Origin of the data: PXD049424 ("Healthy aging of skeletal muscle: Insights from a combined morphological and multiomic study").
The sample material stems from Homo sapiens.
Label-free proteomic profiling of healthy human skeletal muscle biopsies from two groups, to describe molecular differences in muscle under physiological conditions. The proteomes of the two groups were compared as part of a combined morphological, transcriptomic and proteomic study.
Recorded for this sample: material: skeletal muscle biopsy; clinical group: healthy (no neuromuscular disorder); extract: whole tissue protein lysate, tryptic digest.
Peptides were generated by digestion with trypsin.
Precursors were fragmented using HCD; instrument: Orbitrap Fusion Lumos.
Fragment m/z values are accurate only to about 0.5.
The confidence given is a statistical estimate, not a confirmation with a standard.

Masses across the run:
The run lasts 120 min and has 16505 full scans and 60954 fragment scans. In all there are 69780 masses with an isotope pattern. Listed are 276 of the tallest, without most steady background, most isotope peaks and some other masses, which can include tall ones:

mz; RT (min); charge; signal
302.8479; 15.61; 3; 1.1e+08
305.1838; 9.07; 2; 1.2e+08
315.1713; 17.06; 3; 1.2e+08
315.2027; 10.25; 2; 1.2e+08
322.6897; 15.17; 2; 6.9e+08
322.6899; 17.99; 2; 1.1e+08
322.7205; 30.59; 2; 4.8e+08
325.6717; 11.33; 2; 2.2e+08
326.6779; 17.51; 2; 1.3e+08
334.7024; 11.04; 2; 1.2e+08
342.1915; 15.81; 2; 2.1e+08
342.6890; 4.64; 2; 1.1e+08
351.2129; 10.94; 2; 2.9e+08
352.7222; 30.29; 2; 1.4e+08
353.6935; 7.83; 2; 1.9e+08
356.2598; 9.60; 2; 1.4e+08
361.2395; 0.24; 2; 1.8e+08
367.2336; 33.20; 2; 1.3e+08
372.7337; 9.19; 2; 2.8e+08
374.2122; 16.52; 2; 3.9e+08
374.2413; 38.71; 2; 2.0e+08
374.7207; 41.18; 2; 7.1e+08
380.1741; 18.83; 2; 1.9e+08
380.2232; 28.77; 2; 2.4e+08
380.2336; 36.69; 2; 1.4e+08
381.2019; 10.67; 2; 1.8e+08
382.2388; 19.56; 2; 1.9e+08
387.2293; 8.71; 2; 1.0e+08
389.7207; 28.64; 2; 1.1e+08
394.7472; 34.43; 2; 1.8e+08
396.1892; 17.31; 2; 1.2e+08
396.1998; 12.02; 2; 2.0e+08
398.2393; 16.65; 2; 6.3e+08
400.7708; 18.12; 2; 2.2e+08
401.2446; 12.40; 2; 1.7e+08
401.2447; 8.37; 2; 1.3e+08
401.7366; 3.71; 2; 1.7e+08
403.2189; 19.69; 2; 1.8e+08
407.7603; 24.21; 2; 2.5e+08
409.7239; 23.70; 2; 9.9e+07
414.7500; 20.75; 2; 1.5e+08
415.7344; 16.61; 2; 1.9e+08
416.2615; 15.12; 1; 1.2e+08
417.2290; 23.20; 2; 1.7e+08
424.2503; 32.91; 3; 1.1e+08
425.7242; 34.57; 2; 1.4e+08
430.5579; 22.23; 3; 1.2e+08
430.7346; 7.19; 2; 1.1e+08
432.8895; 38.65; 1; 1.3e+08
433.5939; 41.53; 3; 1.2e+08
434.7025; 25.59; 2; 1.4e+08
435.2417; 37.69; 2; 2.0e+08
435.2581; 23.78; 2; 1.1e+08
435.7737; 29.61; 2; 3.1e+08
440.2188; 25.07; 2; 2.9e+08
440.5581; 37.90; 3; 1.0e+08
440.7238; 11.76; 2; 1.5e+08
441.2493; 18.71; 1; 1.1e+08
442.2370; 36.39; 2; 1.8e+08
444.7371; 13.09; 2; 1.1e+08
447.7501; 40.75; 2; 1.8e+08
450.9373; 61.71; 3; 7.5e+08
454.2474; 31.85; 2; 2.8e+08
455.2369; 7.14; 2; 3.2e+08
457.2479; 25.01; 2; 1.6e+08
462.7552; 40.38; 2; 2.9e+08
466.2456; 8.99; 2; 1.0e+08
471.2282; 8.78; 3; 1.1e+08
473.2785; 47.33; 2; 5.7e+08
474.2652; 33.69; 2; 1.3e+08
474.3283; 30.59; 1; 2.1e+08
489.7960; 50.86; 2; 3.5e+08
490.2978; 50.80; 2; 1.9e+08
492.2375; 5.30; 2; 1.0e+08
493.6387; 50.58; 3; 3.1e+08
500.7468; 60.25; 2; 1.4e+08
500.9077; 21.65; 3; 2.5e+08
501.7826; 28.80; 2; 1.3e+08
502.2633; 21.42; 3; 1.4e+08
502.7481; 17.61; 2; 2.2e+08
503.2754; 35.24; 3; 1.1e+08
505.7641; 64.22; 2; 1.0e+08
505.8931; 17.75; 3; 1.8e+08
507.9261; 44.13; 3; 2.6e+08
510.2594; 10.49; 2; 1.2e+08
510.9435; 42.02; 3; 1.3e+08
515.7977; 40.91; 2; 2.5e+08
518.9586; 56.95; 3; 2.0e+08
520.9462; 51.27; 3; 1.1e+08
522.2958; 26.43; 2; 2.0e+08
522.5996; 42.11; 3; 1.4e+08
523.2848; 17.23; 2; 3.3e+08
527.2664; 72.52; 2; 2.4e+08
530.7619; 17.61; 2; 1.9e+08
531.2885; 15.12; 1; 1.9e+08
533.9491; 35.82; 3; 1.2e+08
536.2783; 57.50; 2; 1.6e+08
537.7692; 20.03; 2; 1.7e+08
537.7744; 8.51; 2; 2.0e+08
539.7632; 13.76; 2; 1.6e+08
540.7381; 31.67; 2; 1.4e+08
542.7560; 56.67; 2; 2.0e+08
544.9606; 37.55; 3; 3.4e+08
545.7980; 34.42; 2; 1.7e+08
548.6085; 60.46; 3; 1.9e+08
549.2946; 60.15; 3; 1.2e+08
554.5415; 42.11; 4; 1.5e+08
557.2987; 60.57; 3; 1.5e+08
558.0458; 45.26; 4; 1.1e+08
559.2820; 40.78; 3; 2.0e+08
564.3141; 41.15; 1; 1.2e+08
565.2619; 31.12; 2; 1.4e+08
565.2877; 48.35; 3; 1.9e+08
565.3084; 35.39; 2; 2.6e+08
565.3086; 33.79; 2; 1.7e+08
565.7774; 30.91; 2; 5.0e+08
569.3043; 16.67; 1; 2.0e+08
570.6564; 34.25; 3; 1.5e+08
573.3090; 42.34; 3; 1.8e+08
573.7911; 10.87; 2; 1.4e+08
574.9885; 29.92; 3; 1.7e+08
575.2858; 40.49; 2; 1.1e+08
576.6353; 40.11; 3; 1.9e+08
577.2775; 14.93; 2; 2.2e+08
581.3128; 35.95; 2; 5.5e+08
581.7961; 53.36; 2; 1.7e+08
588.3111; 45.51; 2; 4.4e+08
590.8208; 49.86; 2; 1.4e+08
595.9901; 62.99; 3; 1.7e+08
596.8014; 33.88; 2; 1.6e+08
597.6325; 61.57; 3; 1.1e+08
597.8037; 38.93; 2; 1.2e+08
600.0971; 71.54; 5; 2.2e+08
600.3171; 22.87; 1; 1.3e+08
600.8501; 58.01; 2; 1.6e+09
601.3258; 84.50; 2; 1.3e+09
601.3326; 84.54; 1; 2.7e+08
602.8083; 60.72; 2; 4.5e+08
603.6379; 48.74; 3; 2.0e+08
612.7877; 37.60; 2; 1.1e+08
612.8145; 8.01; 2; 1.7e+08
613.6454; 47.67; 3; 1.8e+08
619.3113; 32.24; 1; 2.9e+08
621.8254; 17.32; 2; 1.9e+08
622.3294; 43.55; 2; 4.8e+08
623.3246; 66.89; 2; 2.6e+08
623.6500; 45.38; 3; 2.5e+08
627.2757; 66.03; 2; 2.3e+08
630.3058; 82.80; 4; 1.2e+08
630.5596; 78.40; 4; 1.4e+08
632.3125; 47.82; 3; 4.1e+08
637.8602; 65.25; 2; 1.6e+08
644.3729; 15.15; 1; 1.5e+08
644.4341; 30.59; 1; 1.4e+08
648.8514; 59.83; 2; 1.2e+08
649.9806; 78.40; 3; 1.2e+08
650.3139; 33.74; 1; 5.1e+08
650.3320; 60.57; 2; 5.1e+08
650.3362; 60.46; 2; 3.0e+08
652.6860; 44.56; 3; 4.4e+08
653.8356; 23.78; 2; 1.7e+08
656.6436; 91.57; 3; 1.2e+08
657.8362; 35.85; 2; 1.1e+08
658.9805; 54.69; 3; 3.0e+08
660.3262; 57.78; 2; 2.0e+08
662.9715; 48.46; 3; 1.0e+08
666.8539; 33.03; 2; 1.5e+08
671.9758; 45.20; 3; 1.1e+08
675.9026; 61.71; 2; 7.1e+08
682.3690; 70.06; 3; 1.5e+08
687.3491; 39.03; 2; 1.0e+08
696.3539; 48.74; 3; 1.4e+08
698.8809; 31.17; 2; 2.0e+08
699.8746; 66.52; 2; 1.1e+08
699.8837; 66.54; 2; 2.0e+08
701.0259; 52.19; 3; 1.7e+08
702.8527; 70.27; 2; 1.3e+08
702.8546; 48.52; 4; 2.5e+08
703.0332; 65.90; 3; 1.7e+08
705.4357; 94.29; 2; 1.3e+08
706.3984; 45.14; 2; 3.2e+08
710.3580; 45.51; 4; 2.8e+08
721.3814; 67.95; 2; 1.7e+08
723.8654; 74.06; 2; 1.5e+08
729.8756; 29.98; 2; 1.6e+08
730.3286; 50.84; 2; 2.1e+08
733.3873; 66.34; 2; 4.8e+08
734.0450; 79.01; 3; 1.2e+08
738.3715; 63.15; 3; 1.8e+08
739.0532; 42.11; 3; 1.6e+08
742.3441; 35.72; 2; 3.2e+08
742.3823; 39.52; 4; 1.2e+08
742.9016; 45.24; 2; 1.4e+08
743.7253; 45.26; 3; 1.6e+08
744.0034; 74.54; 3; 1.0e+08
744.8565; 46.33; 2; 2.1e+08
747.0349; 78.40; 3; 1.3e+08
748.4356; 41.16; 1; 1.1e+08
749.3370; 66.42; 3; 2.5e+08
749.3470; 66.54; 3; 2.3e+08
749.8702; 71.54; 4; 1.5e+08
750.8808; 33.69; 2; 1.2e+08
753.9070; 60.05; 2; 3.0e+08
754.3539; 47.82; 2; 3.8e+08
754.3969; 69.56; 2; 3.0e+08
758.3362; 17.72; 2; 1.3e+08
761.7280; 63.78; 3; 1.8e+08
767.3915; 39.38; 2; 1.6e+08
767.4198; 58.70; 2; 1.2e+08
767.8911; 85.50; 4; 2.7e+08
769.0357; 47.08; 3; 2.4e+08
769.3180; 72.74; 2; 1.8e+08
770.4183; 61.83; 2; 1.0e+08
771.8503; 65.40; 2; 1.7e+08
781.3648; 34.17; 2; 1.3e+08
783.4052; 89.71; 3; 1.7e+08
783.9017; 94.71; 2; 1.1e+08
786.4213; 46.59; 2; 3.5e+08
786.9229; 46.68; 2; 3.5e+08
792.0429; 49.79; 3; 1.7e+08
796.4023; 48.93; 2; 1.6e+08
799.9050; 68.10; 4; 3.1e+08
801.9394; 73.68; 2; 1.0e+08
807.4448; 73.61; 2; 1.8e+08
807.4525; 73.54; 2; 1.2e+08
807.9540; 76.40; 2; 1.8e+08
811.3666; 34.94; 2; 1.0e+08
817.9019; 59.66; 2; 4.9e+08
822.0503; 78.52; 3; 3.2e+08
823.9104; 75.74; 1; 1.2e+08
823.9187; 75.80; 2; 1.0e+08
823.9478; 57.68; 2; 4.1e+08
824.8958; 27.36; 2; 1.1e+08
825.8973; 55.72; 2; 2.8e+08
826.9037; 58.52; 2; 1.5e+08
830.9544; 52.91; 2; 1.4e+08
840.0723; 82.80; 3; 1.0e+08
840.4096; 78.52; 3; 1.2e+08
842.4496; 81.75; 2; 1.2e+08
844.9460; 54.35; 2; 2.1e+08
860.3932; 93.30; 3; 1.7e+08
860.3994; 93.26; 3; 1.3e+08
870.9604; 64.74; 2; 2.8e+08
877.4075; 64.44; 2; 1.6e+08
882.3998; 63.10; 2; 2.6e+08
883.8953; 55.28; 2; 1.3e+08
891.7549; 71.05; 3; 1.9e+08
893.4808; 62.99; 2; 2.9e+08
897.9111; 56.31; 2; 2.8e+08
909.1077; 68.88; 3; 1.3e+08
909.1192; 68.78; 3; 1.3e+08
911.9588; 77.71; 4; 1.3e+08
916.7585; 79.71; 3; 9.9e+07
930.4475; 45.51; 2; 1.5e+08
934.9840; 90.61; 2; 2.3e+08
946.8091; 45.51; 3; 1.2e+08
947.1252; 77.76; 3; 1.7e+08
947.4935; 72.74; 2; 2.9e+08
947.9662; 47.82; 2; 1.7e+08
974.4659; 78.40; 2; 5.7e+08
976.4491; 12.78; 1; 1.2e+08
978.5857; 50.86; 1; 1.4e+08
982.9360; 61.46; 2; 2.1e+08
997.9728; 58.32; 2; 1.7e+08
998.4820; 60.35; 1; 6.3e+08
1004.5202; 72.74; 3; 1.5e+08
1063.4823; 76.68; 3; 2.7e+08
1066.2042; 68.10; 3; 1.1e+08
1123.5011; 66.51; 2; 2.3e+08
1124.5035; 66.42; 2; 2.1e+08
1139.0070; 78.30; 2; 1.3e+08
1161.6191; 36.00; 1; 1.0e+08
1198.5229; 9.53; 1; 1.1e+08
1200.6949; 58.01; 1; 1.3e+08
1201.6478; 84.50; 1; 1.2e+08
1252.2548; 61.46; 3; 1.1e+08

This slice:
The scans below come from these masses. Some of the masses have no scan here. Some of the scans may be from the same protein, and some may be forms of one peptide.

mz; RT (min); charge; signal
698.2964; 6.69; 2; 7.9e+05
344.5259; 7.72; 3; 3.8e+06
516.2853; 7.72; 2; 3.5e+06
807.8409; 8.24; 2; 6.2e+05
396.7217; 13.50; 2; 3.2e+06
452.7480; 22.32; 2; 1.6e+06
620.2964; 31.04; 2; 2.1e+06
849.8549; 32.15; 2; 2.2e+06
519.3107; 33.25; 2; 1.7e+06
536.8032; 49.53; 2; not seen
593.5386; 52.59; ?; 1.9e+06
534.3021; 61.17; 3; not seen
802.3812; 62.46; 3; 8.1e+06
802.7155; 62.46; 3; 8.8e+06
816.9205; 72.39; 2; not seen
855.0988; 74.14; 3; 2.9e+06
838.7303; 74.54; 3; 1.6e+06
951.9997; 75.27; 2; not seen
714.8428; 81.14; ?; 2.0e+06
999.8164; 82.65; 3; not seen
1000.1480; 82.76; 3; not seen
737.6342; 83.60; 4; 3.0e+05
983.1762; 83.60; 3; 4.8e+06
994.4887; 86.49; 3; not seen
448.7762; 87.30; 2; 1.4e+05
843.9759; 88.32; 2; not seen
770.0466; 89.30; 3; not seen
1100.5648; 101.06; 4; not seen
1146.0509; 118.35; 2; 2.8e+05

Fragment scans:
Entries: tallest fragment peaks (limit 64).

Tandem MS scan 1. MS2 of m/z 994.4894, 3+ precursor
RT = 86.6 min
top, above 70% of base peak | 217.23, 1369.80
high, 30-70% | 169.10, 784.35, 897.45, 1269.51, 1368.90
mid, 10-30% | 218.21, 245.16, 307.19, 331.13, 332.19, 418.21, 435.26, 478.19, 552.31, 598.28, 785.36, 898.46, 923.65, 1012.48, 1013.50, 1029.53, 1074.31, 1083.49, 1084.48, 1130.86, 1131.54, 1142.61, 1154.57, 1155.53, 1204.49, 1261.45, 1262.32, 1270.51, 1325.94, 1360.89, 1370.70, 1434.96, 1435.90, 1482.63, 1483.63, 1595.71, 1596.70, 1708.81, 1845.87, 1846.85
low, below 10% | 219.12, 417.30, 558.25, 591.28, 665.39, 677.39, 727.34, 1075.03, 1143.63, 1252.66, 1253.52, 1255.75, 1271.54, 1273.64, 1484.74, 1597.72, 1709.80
ID: IMSENFLTSIHILNVDAADIGEYQC[+57.0215]K (very strong)
Labelled peaks: a2 at 217.23, y6 at 784.35, y11 at 1269.51, y24 2+ at 1368.90, y7 at 897.45, y10 at 1154.57, b2 at 245.16, y8 at 1012.48, y14 at 1595.71, y4 at 598.28, y11 13C at 1270.51, y22 2+ at 1261.45, y14 13C at 1596.70, y9 at 1083.49, y2 at 307.19, y13 at 1482.63, y20 2+ at 1130.86, y6 13C at 785.36, y13 13C at 1483.63, y21 2+ at 1204.49, y10 13C at 1155.53, y16 2+ at 923.65, y7 13C at 898.46, y8 13C at 1013.50, y19 2+ at 1074.31, y23 2+ at 1325.94, y25 2+ at 1434.96, y9 13C at 1084.48, b3 at 332.19, y15 at 1708.81, y3-NH3 or b7 2+ at 418.21, y16 13C at 1846.85, y3 at 435.26, y16 at 1845.87, y3-H2O at 417.30, y15 13C at 1709.80, b5-NH3 at 558.25, y5 at 727.34, b11 at 1273.64

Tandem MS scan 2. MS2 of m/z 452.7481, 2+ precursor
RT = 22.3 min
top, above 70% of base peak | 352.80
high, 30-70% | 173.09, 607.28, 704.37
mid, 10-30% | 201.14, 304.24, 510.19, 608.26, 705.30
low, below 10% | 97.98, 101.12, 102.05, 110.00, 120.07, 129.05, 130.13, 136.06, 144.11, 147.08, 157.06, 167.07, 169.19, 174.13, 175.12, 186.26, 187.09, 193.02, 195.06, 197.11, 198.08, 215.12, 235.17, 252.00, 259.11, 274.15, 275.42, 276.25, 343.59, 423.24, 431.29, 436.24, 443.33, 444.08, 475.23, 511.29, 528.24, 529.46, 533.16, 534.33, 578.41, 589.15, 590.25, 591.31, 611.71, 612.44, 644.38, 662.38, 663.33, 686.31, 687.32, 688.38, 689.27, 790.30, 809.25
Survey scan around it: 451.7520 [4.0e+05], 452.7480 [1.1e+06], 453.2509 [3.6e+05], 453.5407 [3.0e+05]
ID: TVPPSFTR (very strong)
Labelled peaks: y6 2+ at 352.80, y5 at 607.28, a2 at 173.09, y6 at 704.37, y5 2+ at 304.24, y6 13C at 705.30, y5 13C at 608.26, y4 at 510.19, b2 at 201.14, y1 at 175.12, y6-NH3 at 687.32, y5-NH3 at 590.25, immonium F at 120.07, y3 at 423.24, y4 13C at 511.29, y1-H2O at 157.06, y6-H2O at 686.31, y2-NH3 at 259.11, y2 at 276.25, y5-NH3 13C at 591.31

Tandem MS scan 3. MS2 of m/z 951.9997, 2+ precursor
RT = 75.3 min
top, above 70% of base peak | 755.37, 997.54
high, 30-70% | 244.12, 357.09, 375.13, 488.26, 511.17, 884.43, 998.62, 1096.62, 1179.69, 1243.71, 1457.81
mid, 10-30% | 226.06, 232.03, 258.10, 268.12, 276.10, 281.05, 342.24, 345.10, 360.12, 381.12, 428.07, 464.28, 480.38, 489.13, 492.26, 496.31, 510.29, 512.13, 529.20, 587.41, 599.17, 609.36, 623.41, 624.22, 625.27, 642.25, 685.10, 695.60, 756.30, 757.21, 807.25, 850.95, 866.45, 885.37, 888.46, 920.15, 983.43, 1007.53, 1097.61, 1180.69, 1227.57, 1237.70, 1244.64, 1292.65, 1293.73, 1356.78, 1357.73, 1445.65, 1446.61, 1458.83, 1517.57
ID: ENMATLM[+15.9949]VLEPAVIVEK (very strong)
Labelled peaks: y7 at 755.37, y9 at 997.54, b2 at 244.12, y10 at 1096.62, b3 or y3 at 375.13, y11 at 1243.71, b3-H2O at 357.09, y8 at 884.43, y9 13C at 998.62, y13 at 1457.81, y4 at 488.26, b11-H2O at 1227.57, y12 at 1356.78, y2 at 276.10, y8 13C at 885.37, y7 13C at 756.30, b5-H2O at 529.20, y10 13C at 1097.61, b6-H2O at 642.25, y12 13C at 1357.73, b2-H2O at 226.06, b4-H2O at 428.07, y13 13C at 1458.83, b7 at 807.25, y5 at 587.41, y8-H2O at 866.45, y4 13C at 489.13, y11 13C at 1244.64, y2-H2O at 258.10

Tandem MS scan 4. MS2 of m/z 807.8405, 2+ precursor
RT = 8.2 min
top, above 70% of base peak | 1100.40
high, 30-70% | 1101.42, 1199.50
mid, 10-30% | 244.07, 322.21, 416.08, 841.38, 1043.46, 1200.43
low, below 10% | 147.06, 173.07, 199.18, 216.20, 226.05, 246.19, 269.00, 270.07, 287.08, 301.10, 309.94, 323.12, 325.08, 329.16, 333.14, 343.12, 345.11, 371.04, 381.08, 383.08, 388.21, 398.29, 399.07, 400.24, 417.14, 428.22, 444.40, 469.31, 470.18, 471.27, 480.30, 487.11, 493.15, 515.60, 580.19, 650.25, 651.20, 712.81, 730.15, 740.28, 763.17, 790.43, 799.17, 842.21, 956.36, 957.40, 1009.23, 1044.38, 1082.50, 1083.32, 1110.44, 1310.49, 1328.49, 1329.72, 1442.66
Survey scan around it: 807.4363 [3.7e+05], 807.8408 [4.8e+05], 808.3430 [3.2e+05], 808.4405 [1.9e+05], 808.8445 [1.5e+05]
ID: ATNEVGSDTC[+57.0215]SC[+57.0215]SVK (very strong)
Labelled peaks: y10 at 1100.40, y10 13C at 1101.42, y11 at 1199.50, b4 at 416.08, y11 13C at 1200.43, y9 at 1043.46, y7 at 841.38, y8 at 956.36, y8-H2O 2+ or y8-NH3 2+ at 470.18, y6 at 740.28, b3 at 287.08, b4-NH3 at 399.07, y4 at 493.15, y8 13C at 957.40, a4 at 388.21, y5 at 580.19, y9 13C at 1044.38, y12-H2O at 1310.49, b3-H2O at 269.00, b4 13C at 417.14, b2 at 173.07, y7 13C at 842.21, y13 at 1442.66, y3 at 333.14, y12 at 1328.49, b4-NH3 13C at 400.24, y2 at 246.19, y1 at 147.06

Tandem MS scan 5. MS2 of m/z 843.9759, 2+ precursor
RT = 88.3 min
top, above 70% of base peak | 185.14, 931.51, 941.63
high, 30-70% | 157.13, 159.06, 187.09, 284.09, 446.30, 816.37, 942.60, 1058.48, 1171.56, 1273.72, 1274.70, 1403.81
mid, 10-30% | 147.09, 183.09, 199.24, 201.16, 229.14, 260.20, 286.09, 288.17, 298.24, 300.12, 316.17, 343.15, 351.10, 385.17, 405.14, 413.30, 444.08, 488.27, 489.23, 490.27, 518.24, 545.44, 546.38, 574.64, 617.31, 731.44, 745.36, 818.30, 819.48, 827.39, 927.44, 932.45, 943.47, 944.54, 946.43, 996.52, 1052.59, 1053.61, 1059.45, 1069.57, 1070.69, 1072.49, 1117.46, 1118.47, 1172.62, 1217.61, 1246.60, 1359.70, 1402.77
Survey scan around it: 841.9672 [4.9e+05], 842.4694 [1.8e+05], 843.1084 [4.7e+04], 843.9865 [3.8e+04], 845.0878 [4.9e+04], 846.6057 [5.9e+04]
ID: AIVEGFQ[+0.9840]PISVVWLK (weak)
Labelled peaks: y8 at 941.63, b2 at 185.14, y8 13C at 942.60, immonium W at 159.06, a2 at 157.13, b3 at 284.09, y11 at 1274.70, y3 at 446.30, y12 at 1403.81, b6 at 617.31, y9-NH3 at 1053.61, y4 at 545.44, y6 at 731.44, y2 at 260.20, a4 at 385.17, y9-H2O at 1052.59, y1 at 147.09, b4 at 413.30, y10 at 1217.61

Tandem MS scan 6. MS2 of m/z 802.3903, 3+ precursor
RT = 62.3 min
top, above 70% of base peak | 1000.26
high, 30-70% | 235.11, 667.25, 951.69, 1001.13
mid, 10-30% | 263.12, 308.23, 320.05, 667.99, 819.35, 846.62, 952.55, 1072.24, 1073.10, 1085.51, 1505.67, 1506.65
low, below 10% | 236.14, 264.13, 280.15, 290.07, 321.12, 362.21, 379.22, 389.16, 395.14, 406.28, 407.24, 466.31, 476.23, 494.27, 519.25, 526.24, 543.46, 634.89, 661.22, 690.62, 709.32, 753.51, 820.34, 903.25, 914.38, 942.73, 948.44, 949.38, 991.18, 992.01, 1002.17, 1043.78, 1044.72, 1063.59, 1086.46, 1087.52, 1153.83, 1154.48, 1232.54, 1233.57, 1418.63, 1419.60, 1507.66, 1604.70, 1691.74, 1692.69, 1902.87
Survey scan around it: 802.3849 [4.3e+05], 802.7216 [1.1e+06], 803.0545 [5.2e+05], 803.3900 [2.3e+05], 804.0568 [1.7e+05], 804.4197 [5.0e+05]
ID: VYGSPPISVSWFHEGNEISSGR (very strong)
Labelled peaks: y18 2+ at 1000.26, y18 3+ at 667.25, a2 at 235.11, y17 2+ at 951.69, y20 2+ at 1072.24, b2 at 263.12, y15 2+ at 846.62, y8 at 819.35, y13 13C at 1506.65, b3 at 320.05, y10 at 1085.51, y13 at 1505.67, y9 at 948.44, y17 3+ at 634.89, y19 2+ at 1043.78, y11 at 1232.54, y10 2+ at 543.46, y12 at 1418.63, b4 at 407.24, y13 2+ at 753.51, y12 13C at 1419.60, y21 2+ at 1153.83, y4 at 406.28, y8 13C at 820.34, y11 13C at 1233.57, y9 13C at 949.38, y15 at 1691.74, y5 at 519.25, a4 at 379.22, y15 13C at 1692.69, a5 at 476.23, y14 at 1604.70

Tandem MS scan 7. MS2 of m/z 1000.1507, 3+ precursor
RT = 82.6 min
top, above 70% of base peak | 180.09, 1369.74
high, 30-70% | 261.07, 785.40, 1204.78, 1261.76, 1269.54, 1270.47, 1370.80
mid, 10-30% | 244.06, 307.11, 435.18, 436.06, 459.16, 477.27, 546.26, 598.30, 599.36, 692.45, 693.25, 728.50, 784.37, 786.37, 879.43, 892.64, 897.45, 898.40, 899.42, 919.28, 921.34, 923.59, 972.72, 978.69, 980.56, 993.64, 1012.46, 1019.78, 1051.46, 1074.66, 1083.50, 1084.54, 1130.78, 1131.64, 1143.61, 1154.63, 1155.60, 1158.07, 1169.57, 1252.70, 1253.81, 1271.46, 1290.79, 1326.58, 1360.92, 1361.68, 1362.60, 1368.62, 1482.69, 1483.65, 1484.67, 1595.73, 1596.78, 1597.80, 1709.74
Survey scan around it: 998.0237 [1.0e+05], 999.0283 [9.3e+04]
Compared with scan 1, the neutral mass is about 16.98 Da heavier. Shared peaks include that scan's y7, y8, y9, y10, y11, y19 2+, y21 2+ and y22 2+.
ID: IM[+15.9949]SENFLTSIHILN[+0.9840]VDAADIGEYQC[+57.0215]K (moderate); else IM[+15.9949]SENFLTSIHILNVDAADIGEYQC[+57.0215]K selected as M+1 (very weak); else IM[+15.9949]SEN[+0.9840]FLTSIHILNVDAADIGEYQC[+57.0215]K (very weak)
Labelled peaks under the best match: y24 2+ at 1369.74, y22 2+ at 1261.76, y11 at 1269.54, b2 at 261.07, y11 13C at 1270.47, y21 2+ at 1204.78, y7 at 897.45, y6 at 784.37, y14 at 1596.78, y13 at 1483.65, y9 at 1083.50, y19 2+ at 1074.66, y14 13C at 1597.80, y4 at 598.30, y2 at 307.11, y8 at 1012.46, b19 2+ at 1051.46, y12 at 1368.62, y7 13C at 898.40, y17 2+ at 980.56, y9 13C at 1084.54, y10 at 1154.63, y3 at 435.18, y15 at 1709.74, y13 13C at 1484.67, y7-H2O at 879.43, y23 2+ at 1326.58, b4-H2O at 459.16, b4 at 477.27

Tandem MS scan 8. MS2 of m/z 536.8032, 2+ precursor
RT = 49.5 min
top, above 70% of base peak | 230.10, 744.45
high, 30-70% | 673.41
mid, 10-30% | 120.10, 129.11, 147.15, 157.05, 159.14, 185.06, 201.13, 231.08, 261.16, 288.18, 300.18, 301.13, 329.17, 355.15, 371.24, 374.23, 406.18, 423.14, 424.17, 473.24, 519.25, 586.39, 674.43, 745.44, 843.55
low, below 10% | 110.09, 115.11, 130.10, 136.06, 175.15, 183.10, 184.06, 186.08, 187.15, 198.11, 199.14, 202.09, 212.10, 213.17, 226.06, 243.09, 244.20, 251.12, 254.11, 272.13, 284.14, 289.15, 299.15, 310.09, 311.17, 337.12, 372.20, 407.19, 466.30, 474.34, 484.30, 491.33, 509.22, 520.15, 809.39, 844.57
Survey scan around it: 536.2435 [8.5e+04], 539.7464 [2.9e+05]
ID: NN[+0.9840]VASLVINK (weak); else N[+0.9840]NVASLVINK (weak)
Labelled peaks under the best match: b2 at 230.10, y7 at 744.45, y6 at 673.41, y2 at 261.16, y3 at 374.23, y7 13C at 745.44, y8 at 843.55, y1-H2O at 129.11, b3 at 329.17, y4 at 473.24, y6 13C at 674.43, a3 at 301.13, y1 at 147.15, y5 at 586.39, y8 13C at 844.57, y2-H2O at 243.09, b2-NH3 at 213.17, b2-H2O at 212.10, y4 13C at 474.34

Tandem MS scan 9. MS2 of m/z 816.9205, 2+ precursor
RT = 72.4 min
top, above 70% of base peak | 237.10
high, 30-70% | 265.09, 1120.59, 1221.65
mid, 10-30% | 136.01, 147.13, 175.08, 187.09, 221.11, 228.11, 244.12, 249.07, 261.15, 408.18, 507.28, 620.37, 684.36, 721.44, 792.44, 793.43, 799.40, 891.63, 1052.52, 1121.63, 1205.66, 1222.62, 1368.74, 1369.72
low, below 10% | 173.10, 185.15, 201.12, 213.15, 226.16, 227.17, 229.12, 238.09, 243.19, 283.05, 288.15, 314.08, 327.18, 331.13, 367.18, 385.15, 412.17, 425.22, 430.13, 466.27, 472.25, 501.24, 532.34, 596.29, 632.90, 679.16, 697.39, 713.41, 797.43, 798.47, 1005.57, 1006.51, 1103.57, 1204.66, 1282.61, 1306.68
ID: TYFTNN[+0.9840]VATLVFNK (moderate); else TYFTN[+0.9840]NVATLVFNK (very weak)
Labelled peaks under the best match: a2 at 237.10, b2 at 265.09, y10 at 1120.59, y11 at 1221.65, y3 at 408.18, y7 at 792.44, y12 at 1368.74, y11 13C at 1222.62, y8 at 891.63, y10 13C at 1121.63, y4 at 507.28, y12 13C at 1369.72, immonium Y at 136.01, y6 at 721.44, y2-NH3 at 244.12, y5 at 620.37, y2 at 261.15, y1 at 147.13, y7 13C at 793.43, b3 at 412.17, y9 at 1006.51, y2-H2O at 243.19, y11-NH3 at 1204.66, y10-NH3 at 1103.57

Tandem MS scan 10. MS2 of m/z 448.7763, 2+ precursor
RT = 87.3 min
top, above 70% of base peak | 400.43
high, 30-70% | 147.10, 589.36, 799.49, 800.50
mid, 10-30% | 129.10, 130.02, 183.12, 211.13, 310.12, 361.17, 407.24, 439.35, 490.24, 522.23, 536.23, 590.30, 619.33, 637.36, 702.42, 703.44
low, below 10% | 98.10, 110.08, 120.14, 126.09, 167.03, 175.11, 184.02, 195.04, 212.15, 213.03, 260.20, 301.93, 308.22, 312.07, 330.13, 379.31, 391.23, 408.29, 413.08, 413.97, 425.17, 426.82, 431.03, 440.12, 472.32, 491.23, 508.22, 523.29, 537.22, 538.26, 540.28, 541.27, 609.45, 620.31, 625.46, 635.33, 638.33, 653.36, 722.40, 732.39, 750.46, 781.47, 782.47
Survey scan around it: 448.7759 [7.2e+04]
ID: PPIVETLK (very strong)
Labelled peaks: y7 2+ at 400.43, y7 at 799.49, y7 13C at 800.50, y5 at 589.36, y1 at 147.10, y6 at 702.42, y1-H2O at 129.10, y3 at 361.17, b6-H2O at 619.33, b6 at 637.36, y6 13C at 703.44, y4 at 490.24, b5 at 536.23, y5 13C at 590.30, b4 at 407.24, b3 at 308.22, a7 at 722.40, b6 13C at 638.33, y2 at 260.20, a2 at 167.03, b7 at 750.46, b7-H2O at 732.39, b6-H2O 13C at 620.31, b4 13C at 408.29, b5 13C at 537.22, y7-H2O at 781.47, y4 13C at 491.23, y4-H2O at 472.32, b2 at 195.04

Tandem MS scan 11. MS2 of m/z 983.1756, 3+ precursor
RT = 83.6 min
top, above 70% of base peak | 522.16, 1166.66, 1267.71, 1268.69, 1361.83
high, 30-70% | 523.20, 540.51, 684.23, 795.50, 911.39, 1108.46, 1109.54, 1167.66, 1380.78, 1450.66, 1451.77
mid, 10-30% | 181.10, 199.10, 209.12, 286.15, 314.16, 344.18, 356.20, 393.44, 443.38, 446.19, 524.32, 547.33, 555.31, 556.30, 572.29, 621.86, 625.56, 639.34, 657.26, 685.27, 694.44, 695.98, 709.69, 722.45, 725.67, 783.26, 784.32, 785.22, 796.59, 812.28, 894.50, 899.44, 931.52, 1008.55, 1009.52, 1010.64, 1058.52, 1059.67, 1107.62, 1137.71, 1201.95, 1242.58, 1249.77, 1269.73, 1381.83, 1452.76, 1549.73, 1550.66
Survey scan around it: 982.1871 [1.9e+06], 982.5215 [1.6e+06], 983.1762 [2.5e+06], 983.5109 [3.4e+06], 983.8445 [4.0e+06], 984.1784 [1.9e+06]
ID: EPPSFVQKPDPMDVLTGTNVTFTSIVK (very strong)
Labelled peaks: y12 at 1267.71, y11 at 1166.66, y12 13C at 1268.69, y7 at 795.50, b13-H2O at 1450.66, y11 13C at 1167.66, y13 at 1380.78, b13-H2O 13C at 1451.77, b10-H2O at 1107.62, y8 at 894.50, b6-H2O at 639.34, y5 at 547.33, y9 at 1008.55, y6 at 694.44, b2-H2O at 209.12, a2 at 199.10, y13 13C at 1381.83, b14-H2O at 1549.73, y7 13C at 796.59, b6 at 657.26, y12-H2O at 1249.77, b23-H2O 2+ at 1242.58, b14-H2O 13C at 1550.66, b14 2+ at 784.32, y4 at 446.19, y10 2+ at 555.31

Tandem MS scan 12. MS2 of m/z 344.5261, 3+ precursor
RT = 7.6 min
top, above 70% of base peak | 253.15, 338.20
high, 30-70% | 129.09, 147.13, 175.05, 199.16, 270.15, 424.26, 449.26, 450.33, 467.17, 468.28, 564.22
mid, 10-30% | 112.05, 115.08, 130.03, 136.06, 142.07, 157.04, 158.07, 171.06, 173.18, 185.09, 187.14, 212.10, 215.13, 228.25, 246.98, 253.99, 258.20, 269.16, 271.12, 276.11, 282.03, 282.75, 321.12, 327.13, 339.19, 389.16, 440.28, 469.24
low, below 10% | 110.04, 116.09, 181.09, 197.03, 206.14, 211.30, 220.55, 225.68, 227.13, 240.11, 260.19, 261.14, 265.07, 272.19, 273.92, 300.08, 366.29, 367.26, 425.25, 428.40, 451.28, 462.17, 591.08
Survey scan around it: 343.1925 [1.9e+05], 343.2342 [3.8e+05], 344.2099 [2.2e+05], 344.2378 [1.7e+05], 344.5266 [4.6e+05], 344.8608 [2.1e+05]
ID: LRPTPEYR (very strong)
Labelled peaks: b2-NH3 at 253.15, y2 at 338.20, b4 at 468.28, y1 at 175.05, y3 at 467.17, b2 at 270.15, y4 at 564.22, y4 2+ at 282.75, y1-NH3 at 158.07, immonium Y at 136.06, y2-NH3 at 321.12, y1-H2O at 157.04, b4 13C at 469.24

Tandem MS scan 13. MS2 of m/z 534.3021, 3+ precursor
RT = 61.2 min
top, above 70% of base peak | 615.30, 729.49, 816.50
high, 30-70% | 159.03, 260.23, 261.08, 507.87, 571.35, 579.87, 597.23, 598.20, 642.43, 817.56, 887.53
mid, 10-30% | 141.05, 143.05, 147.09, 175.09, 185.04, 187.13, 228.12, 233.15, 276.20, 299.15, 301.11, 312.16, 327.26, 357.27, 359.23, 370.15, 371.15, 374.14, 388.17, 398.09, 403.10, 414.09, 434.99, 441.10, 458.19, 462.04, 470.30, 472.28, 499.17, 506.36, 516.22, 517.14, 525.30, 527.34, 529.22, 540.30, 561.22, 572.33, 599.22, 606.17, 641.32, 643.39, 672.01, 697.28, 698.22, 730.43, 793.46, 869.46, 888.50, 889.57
ID: ADNSVGAVASSAVLVIK (very strong)
Labelled peaks: b7 at 615.30, y8 at 816.50, y7 at 729.49, y9 at 887.53, b7-NH3 at 598.20, y5 at 571.35, y6 at 642.43, y8 13C at 817.56, y2 at 260.23, a2 at 159.03, b7-H2O at 597.23, y4 at 472.28, a6 or b12 2+ at 516.22, y3 at 359.23, y1 at 147.09, y7 13C at 730.43, y9 13C at 888.50, b7-NH3 13C at 599.22, b2 at 187.13, b3 at 301.11, b4-H2O at 370.15, b4 at 388.17, y5 13C at 572.33, y11 2+ at 529.22, y6 13C at 643.39

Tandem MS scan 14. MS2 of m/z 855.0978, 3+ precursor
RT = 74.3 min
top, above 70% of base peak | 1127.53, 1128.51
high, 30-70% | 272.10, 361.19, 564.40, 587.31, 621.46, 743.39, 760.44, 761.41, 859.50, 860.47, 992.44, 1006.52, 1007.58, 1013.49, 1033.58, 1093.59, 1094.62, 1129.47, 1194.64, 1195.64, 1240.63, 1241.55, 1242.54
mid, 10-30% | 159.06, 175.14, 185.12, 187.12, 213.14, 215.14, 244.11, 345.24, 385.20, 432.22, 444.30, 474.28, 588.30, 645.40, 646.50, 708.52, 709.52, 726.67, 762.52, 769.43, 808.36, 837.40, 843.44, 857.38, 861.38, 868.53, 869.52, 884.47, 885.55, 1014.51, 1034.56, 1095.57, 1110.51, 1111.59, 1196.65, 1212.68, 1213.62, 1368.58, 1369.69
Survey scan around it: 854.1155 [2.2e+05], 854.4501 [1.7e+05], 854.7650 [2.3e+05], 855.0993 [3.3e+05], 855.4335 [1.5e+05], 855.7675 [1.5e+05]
ID: DGVLLRDDEN[+0.9840]LQTSFVDNVATLK (weak); else DGVLLRDDENLQ[+0.9840]TSFVDNVATLK (very weak); else DGVLLRDDENLQTSFVDN[+0.9840]VATLK (very weak)
Labelled peaks under the best match: b10 at 1128.51, y8 at 859.50, y11 at 1194.64, b11 at 1241.55, y7 at 760.44, y10 at 1093.59, y9 at 1006.52, b10 13C at 1129.47, y8 13C at 860.47, b3 at 272.10, y3 at 361.19, b11 2+ at 621.46, y7-NH3 at 743.39, y18 2+ at 1033.58, b9 at 1013.49, b11 13C at 1242.54, y4 at 432.22, y6 at 645.40, y13-H2O 2+ at 709.52, b10-H2O at 1110.51, b8 at 884.47, a3 at 244.11, b7 at 769.43, b4 at 385.20, b10-H2O 13C at 1111.59

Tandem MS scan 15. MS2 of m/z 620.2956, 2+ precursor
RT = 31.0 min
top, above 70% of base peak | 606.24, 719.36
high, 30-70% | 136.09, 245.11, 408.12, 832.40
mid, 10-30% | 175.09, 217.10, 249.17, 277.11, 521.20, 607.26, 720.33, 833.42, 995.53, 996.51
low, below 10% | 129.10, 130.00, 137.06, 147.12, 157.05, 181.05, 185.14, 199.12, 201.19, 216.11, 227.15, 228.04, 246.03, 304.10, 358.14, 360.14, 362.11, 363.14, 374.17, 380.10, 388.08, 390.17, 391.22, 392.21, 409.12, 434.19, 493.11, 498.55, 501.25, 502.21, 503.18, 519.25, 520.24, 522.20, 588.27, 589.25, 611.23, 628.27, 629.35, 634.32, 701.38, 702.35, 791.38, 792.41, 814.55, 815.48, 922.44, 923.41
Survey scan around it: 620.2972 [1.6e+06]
ID: DEYLISQSER (very strong)
Labelled peaks: y5 at 606.24, y6 at 719.36, b2 at 245.11, b3 at 408.12, y7 at 832.40, immonium Y at 136.09, y8 at 995.53, a2 at 217.10, y6 13C at 720.33, y7 13C at 833.42, y5 13C at 607.26, b4 at 521.20, y8 13C at 996.51, y1 at 175.09, y4 at 519.25, y3 at 391.22, b3 13C at 409.12, y5-NH3 at 589.25, b3-H2O at 390.17, y6-NH3 at 702.35, y6-H2O at 701.38, y3-NH3 at 374.17, a3 at 380.10, y2 at 304.10, b4 13C at 522.20, b4-H2O at 503.18, y4 13C at 520.24, y7-NH3 at 815.48, y1-H2O at 157.05, b2-H2O at 227.15, y4-NH3 at 502.21, y5-H2O at 588.27, b5 at 634.32, y3 13C at 392.21

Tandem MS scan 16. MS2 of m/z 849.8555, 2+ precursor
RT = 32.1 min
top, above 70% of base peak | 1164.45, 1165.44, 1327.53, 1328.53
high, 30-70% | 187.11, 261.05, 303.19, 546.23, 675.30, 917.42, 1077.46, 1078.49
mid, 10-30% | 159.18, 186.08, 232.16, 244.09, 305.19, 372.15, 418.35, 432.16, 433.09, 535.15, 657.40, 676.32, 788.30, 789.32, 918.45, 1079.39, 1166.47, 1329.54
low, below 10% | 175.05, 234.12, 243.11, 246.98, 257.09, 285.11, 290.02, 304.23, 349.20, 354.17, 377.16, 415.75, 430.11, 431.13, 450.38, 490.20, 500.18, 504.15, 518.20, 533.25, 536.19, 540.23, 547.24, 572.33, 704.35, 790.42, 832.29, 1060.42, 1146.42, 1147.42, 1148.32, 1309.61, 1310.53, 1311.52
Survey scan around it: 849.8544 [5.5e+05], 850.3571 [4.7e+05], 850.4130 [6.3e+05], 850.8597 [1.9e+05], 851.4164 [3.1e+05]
ID: DAGQYSC[+57.0215]EIENEAGR (very strong)
Labelled peaks: y10 at 1164.45, y11 at 1327.53, y6 at 675.30, b2 at 187.11, y9 at 1077.46, y5 at 546.23, y8 at 917.42, y3 at 303.19, y7 at 788.30, a2 at 159.18, b4 at 372.15, y6 13C at 676.32, b5 at 535.15, y2 at 232.16, b3 at 244.09, y7 13C at 789.32, y8 13C at 918.45, y4 at 432.16, b5-NH3 at 518.20, y5 13C at 547.24, b4-H2O at 354.17, y11-NH3 at 1310.53, y10-NH3 at 1147.42, b5 13C at 536.19, y9-NH3 at 1060.42, y8-H2O 2+ at 450.38, y3-H2O at 285.11, y10-NH3 13C at 1148.32, y1 at 175.05, y11-NH3 13C at 1311.52, y10-H2O at 1146.42, y11-H2O at 1309.61

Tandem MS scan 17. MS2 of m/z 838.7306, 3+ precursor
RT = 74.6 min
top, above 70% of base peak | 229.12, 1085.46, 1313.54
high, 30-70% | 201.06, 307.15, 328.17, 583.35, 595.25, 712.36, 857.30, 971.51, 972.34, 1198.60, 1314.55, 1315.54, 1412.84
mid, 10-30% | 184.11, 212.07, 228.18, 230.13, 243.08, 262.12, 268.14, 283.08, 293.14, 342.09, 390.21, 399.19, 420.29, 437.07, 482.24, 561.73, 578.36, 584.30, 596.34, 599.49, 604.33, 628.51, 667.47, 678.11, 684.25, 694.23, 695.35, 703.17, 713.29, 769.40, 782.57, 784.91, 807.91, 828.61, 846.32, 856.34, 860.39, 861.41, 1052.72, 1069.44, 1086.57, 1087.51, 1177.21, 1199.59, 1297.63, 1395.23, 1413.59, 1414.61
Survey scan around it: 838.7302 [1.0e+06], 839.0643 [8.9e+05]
ID: NNVATLVFNQVDIN[+0.9840]DSGEYIC[+57.0215]K (very weak); else NNVATLVFN[+0.9840]QVDINDSGEYIC[+57.0215]K (very weak); else NNVATLVFNQ[+0.9840]VDINDSGEYIC[+57.0215]K (very weak)
Labelled peaks under the best match: b2 at 229.12, y2 at 307.15, b3 at 328.17, y4 at 583.35, y8 at 971.51, y5 or b7 at 712.36, b6-H2O at 595.25, a2 at 201.06, y8 13C at 972.34, y3 at 420.29, y7 at 856.34, y6 at 769.40, b5-H2O at 482.24, b7-NH3 or y5-NH3 at 695.35, y4 13C at 584.30, b2-NH3 at 212.07, b4 at 399.19, y9-NH3 at 1069.44, y14 2+ at 828.61, b12-H2O or y11-NH3 at 1297.63

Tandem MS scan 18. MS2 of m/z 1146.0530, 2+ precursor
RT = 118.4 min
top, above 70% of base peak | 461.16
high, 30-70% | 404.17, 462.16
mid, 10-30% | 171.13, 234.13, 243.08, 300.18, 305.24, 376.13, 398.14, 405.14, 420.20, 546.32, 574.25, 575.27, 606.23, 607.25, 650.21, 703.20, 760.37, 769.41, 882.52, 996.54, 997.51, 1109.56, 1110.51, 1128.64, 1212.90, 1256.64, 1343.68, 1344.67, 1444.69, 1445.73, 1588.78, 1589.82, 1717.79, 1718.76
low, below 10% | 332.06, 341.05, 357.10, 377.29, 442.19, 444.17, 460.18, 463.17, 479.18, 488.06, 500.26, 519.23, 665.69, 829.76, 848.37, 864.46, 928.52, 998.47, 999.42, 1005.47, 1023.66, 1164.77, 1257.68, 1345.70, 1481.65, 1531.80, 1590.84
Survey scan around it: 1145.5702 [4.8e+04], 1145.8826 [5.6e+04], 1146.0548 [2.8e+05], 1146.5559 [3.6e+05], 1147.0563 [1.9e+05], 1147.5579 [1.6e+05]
ID: C[+39.9949]FIGLEGSTSFLNLYSVDASK (moderate)
Labelled peaks: b4 at 461.16, b4 13C at 462.16, b3 at 404.17, b5 at 574.25, y6 at 606.23, y15 at 1588.78, y7 at 769.41, y15 13C at 1589.82, y11 at 1256.64, y10 at 1109.56, y9 at 996.54, a3 at 376.13, y12 at 1343.68, y4 at 420.20, y12 13C at 1344.67, b6 at 703.20, y8 at 882.52, y6 13C at 607.25, y2 at 234.13, y13 at 1444.69, b7 at 760.37, y13 13C at 1445.73, y16 at 1717.79, y3 at 305.24, a5 at 546.32, y14 at 1531.80, b4-NH3 at 444.17, y8-H2O at 864.46, y5 at 519.23, y11 13C at 1257.68

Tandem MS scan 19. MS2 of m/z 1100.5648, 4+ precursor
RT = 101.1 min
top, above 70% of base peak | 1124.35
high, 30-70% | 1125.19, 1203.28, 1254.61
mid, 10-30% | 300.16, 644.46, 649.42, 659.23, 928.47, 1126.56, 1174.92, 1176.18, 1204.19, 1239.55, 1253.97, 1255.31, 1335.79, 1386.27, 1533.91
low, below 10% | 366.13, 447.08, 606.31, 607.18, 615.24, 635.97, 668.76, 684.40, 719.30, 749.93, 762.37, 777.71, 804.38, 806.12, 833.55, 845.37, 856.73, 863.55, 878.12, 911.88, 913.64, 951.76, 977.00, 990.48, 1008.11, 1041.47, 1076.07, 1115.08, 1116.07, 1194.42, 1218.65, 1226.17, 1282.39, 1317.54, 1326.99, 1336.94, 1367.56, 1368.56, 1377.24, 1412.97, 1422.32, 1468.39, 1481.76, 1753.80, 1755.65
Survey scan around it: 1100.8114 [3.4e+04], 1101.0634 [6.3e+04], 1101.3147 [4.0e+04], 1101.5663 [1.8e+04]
ID: LADFSVETGSPIVLEATYTGTPPISVSWIKDEYLISQSER (strong)
Labelled peaks: y9 at 1124.35, y9 13C at 1125.19, y21 2+ at 1203.28, y22 2+ at 1253.97, y20 2+ at 1174.92, y10 at 1239.55, b3 at 300.16, b6-H2O at 615.24, b7 at 762.37, b8-H2O at 845.37, y21-H2O 2+ or y21-NH3 2+ at 1194.42, b8 at 863.55, y11 2+ at 684.40, y6 at 719.30, y14 at 1753.80, y5 at 606.31, b4 at 447.08

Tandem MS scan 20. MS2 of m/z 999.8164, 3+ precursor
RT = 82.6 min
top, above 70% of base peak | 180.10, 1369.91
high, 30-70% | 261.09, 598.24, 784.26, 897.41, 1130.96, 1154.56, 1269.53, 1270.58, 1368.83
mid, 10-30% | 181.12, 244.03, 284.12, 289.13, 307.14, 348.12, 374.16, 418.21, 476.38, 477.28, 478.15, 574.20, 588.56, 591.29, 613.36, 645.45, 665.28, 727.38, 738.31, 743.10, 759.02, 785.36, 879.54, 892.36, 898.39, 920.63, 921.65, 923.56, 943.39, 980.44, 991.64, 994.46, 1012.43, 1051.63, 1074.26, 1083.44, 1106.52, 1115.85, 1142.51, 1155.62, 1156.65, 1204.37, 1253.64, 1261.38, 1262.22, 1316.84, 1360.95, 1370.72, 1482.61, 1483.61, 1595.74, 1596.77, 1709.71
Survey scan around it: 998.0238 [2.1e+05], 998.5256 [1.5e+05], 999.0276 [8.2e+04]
Relative to scan 1, this peptide measures about 15.98 Da heavier. Recurring here: scan 1's y11, y13, y14, y16 2+, y19 2+, y20 2+, y21 2+ and y22 2+. Shifted by that mass: scan 1's b2 to 261.09, b3 to 348.12.
ID: IM[+15.9949]SENFLTSIHILNVDAADIGEYQC[+57.0215]K (very strong)
Labelled peaks: y6 at 784.26, b2 at 261.09, y7 at 897.41, y24 2+ or y12 at 1368.83, y11 at 1269.53, y11 13C at 1270.58, y10 at 1154.56, y20 2+ at 1130.96, y4 at 598.24, y19 2+ at 1074.26, y8 at 1012.43, y14 13C at 1596.77, y14 at 1595.74, y9 at 1083.44, y22 2+ at 1261.38, y2 at 307.14, y21 2+ at 1204.37, y16 2+ at 923.56, y10 13C at 1155.62, b4 at 477.28, y13 at 1482.61, y13 13C at 1483.61, y6 13C at 785.36, b6 at 738.31, y3-NH3 at 418.21, y7 13C at 898.39, b3 at 348.12, y23-H2O 2+ at 1316.84, y17 2+ at 980.44, b5-NH3 at 574.20, b5 at 591.29, y5 at 727.38, b11 2+ at 645.45, y2-H2O at 289.13

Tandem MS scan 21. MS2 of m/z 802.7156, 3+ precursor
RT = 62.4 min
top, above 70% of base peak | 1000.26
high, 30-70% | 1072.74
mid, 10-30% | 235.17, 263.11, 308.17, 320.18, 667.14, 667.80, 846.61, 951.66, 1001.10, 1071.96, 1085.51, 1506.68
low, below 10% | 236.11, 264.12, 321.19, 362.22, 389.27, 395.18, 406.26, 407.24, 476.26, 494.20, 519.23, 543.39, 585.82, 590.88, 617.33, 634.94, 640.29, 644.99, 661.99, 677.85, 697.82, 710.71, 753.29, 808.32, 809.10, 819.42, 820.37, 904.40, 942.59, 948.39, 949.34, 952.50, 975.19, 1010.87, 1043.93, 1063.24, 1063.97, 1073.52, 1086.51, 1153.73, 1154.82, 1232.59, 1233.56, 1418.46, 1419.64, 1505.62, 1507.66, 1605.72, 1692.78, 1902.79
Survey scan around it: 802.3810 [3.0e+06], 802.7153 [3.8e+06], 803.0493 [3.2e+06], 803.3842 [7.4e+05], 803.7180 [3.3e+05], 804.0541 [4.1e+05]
Against scan 6, this peptide measures about 0.98 Da heavier. Recurring here: that scan's b3, b4, y4, y5, y15 2+, y18 2+, y19 2+ and y20 2+.
ID: VYGSPPISVSWFHEGN[+0.9840]EISSGR (strong)
Labelled peaks: y18 2+ at 1000.26, y20 2+ at 1072.74, a2 at 235.17, y15 2+ at 846.61, b2 at 263.11, b3 at 320.18, y13 at 1506.68, y19 2+ at 1043.93, y8 at 820.37, b4 at 407.24, y11 2+ at 617.33, y4 at 406.26, y13 13C at 1507.66, y14 at 1605.72, y5 at 519.23, y15 at 1692.78, a5 at 476.26, y17 at 1902.79

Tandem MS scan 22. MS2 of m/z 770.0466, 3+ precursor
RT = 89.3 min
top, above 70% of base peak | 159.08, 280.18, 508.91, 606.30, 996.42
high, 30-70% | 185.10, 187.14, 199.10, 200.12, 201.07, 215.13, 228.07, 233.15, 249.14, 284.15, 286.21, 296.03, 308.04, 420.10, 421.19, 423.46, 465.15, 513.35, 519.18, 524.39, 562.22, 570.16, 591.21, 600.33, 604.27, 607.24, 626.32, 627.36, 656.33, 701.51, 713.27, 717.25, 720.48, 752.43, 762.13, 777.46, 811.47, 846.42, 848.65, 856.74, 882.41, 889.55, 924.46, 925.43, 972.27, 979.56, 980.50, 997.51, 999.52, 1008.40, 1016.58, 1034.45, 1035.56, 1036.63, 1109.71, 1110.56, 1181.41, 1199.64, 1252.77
ID: C[+57.0215]FIGLEGSTSFLNLYSVDASK (very strong)
Labelled peaks: y9 at 996.42, y6 at 606.30, y8 at 882.41, b2 at 308.04, y9 13C at 997.51, b5 at 591.21, y4 at 420.10, b11 2+ at 600.33, y5 at 519.18

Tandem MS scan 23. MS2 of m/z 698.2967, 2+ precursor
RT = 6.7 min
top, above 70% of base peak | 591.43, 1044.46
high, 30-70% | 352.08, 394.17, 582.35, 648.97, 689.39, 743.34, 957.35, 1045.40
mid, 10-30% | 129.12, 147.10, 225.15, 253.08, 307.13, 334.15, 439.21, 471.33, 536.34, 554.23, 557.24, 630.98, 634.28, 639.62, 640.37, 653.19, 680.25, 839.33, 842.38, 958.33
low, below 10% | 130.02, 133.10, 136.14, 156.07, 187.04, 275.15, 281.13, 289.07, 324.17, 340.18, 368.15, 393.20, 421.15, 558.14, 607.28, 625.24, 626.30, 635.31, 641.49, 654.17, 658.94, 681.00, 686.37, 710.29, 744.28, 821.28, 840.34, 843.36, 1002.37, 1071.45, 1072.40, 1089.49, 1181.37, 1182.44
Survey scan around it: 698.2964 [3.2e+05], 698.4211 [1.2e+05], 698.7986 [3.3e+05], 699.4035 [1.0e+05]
ID: VDHSDVGEYSC[+57.0215]K (very strong)
Labelled peaks: y10 2+ at 591.43, y9 at 1044.46, parent-H2O 2+ at 689.39, y11 2+ at 648.97, y10-H2O 2+ at 582.35, y6 at 743.34, b3 at 352.08, y8 at 957.35, y9 13C at 1045.40, y3 at 394.17, y2 at 307.13, y4 at 557.24, y7 at 842.38, b5 at 554.23, b8 at 839.33, b4 at 439.21, y1-H2O at 129.12, b6 at 653.19, y1 at 147.10, y8 13C at 958.33, b3-H2O at 334.15, b5-H2O or b10-H2O 2+ at 536.34, immonium Y at 136.14, y6 13C at 744.28, b11 2+ or a6 at 625.24, y7 13C at 843.36, b6 13C at 654.17, b7 at 710.29, y10 at 1181.37, b9 at 1002.37, b10-NH3 at 1072.40, b8 13C at 840.34, y5 at 686.37, b10-H2O at 1071.45, b8-H2O at 821.28, b4-H2O at 421.15, a2 at 187.04, b10 at 1089.49, y4 13C at 558.14, y2-H2O at 289.07, y10 13C at 1182.44, a3 at 324.17

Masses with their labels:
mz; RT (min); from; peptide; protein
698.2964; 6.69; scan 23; VDHSDVGEYSC[+57.0215]K; TTN
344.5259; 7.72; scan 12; LRPTPEYR; TTN
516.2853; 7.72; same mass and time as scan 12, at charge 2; LRPTPEYR; TTN
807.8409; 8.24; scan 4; ATNEVGSDTC[+57.0215]SC[+57.0215]SVK; TTN
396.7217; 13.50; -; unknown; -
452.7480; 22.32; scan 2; TVPPSFTR; TTN
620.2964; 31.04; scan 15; DEYLISQSER; TTN
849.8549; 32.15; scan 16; DAGQYSC[+57.0215]EIENEAGR; TTN
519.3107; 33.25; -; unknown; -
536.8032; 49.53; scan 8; NN[+0.9840]VASLVINK (site uncertain); TTN
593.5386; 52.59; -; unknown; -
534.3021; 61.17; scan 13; ADNSVGAVASSAVLVIK; TTN
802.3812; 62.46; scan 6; VYGSPPISVSWFHEGNEISSGR; TTN
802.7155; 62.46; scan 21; VYGSPPISVSWFHEGN[+0.9840]EISSGR; TTN
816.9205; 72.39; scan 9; TYFTNN[+0.9840]VATLVFNK (site uncertain); TTN
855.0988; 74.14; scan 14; DGVLLRDDEN[+0.9840]LQTSFVDNVATLK (site uncertain); TTN
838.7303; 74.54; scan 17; NNVATLVFNQVDIN[+0.9840]DSGEYIC[+57.0215]K (only a guess); TTN, if the peptide is right
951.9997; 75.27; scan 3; ENMATLM[+15.9949]VLEPAVIVEK; TTN
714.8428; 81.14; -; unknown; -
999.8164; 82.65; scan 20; IM[+15.9949]SENFLTSIHILNVDAADIGEYQC[+57.0215]K; TTN
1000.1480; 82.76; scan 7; IM[+15.9949]SENFLTSIHILN[+0.9840]VDAADIGEYQC[+57.0215]K (uncertain); TTN, if the peptide is right
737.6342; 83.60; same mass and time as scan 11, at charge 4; EPPSFVQKPDPMDVLTGTNVTFTSIVK; TTN
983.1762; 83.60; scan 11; EPPSFVQKPDPMDVLTGTNVTFTSIVK; TTN
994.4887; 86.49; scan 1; IMSENFLTSIHILNVDAADIGEYQC[+57.0215]K; TTN
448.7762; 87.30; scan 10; PPIVETLK; TTN
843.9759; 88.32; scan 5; AIVEGFQ[+0.9840]PISVVWLK (uncertain); TTN, if the peptide is right
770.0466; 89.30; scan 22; C[+57.0215]FIGLEGSTSFLNLYSVDASK; TTN
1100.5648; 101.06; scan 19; LADFSVETGSPIVLEATYTGTPPISVSWIKDEYLISQSER; TTN
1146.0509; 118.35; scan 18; C[+39.9949]FIGLEGSTSFLNLYSVDASK (uncertain); TTN, if the peptide is right

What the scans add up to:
- Scans 1, 2, 3, 4, 6, 8, 9, 10, 11, 12, 13, 14, 15, 16, 19, 20, 21, 22 and 23: 17 peptides of Titin (TTN, Q8WZ42). These scans cover residues 6303-6323, 6450-6457, 6620-6636, 6979-6993, 7046-7067, 7138-7160, 7459-7473, 7860-7899, 7999-8037, 8374-8399, 8606-8613, 8632-8653 and 8700-8726 of its 34350 residues. Scans 5, 7, 17 and 18 may belong here too.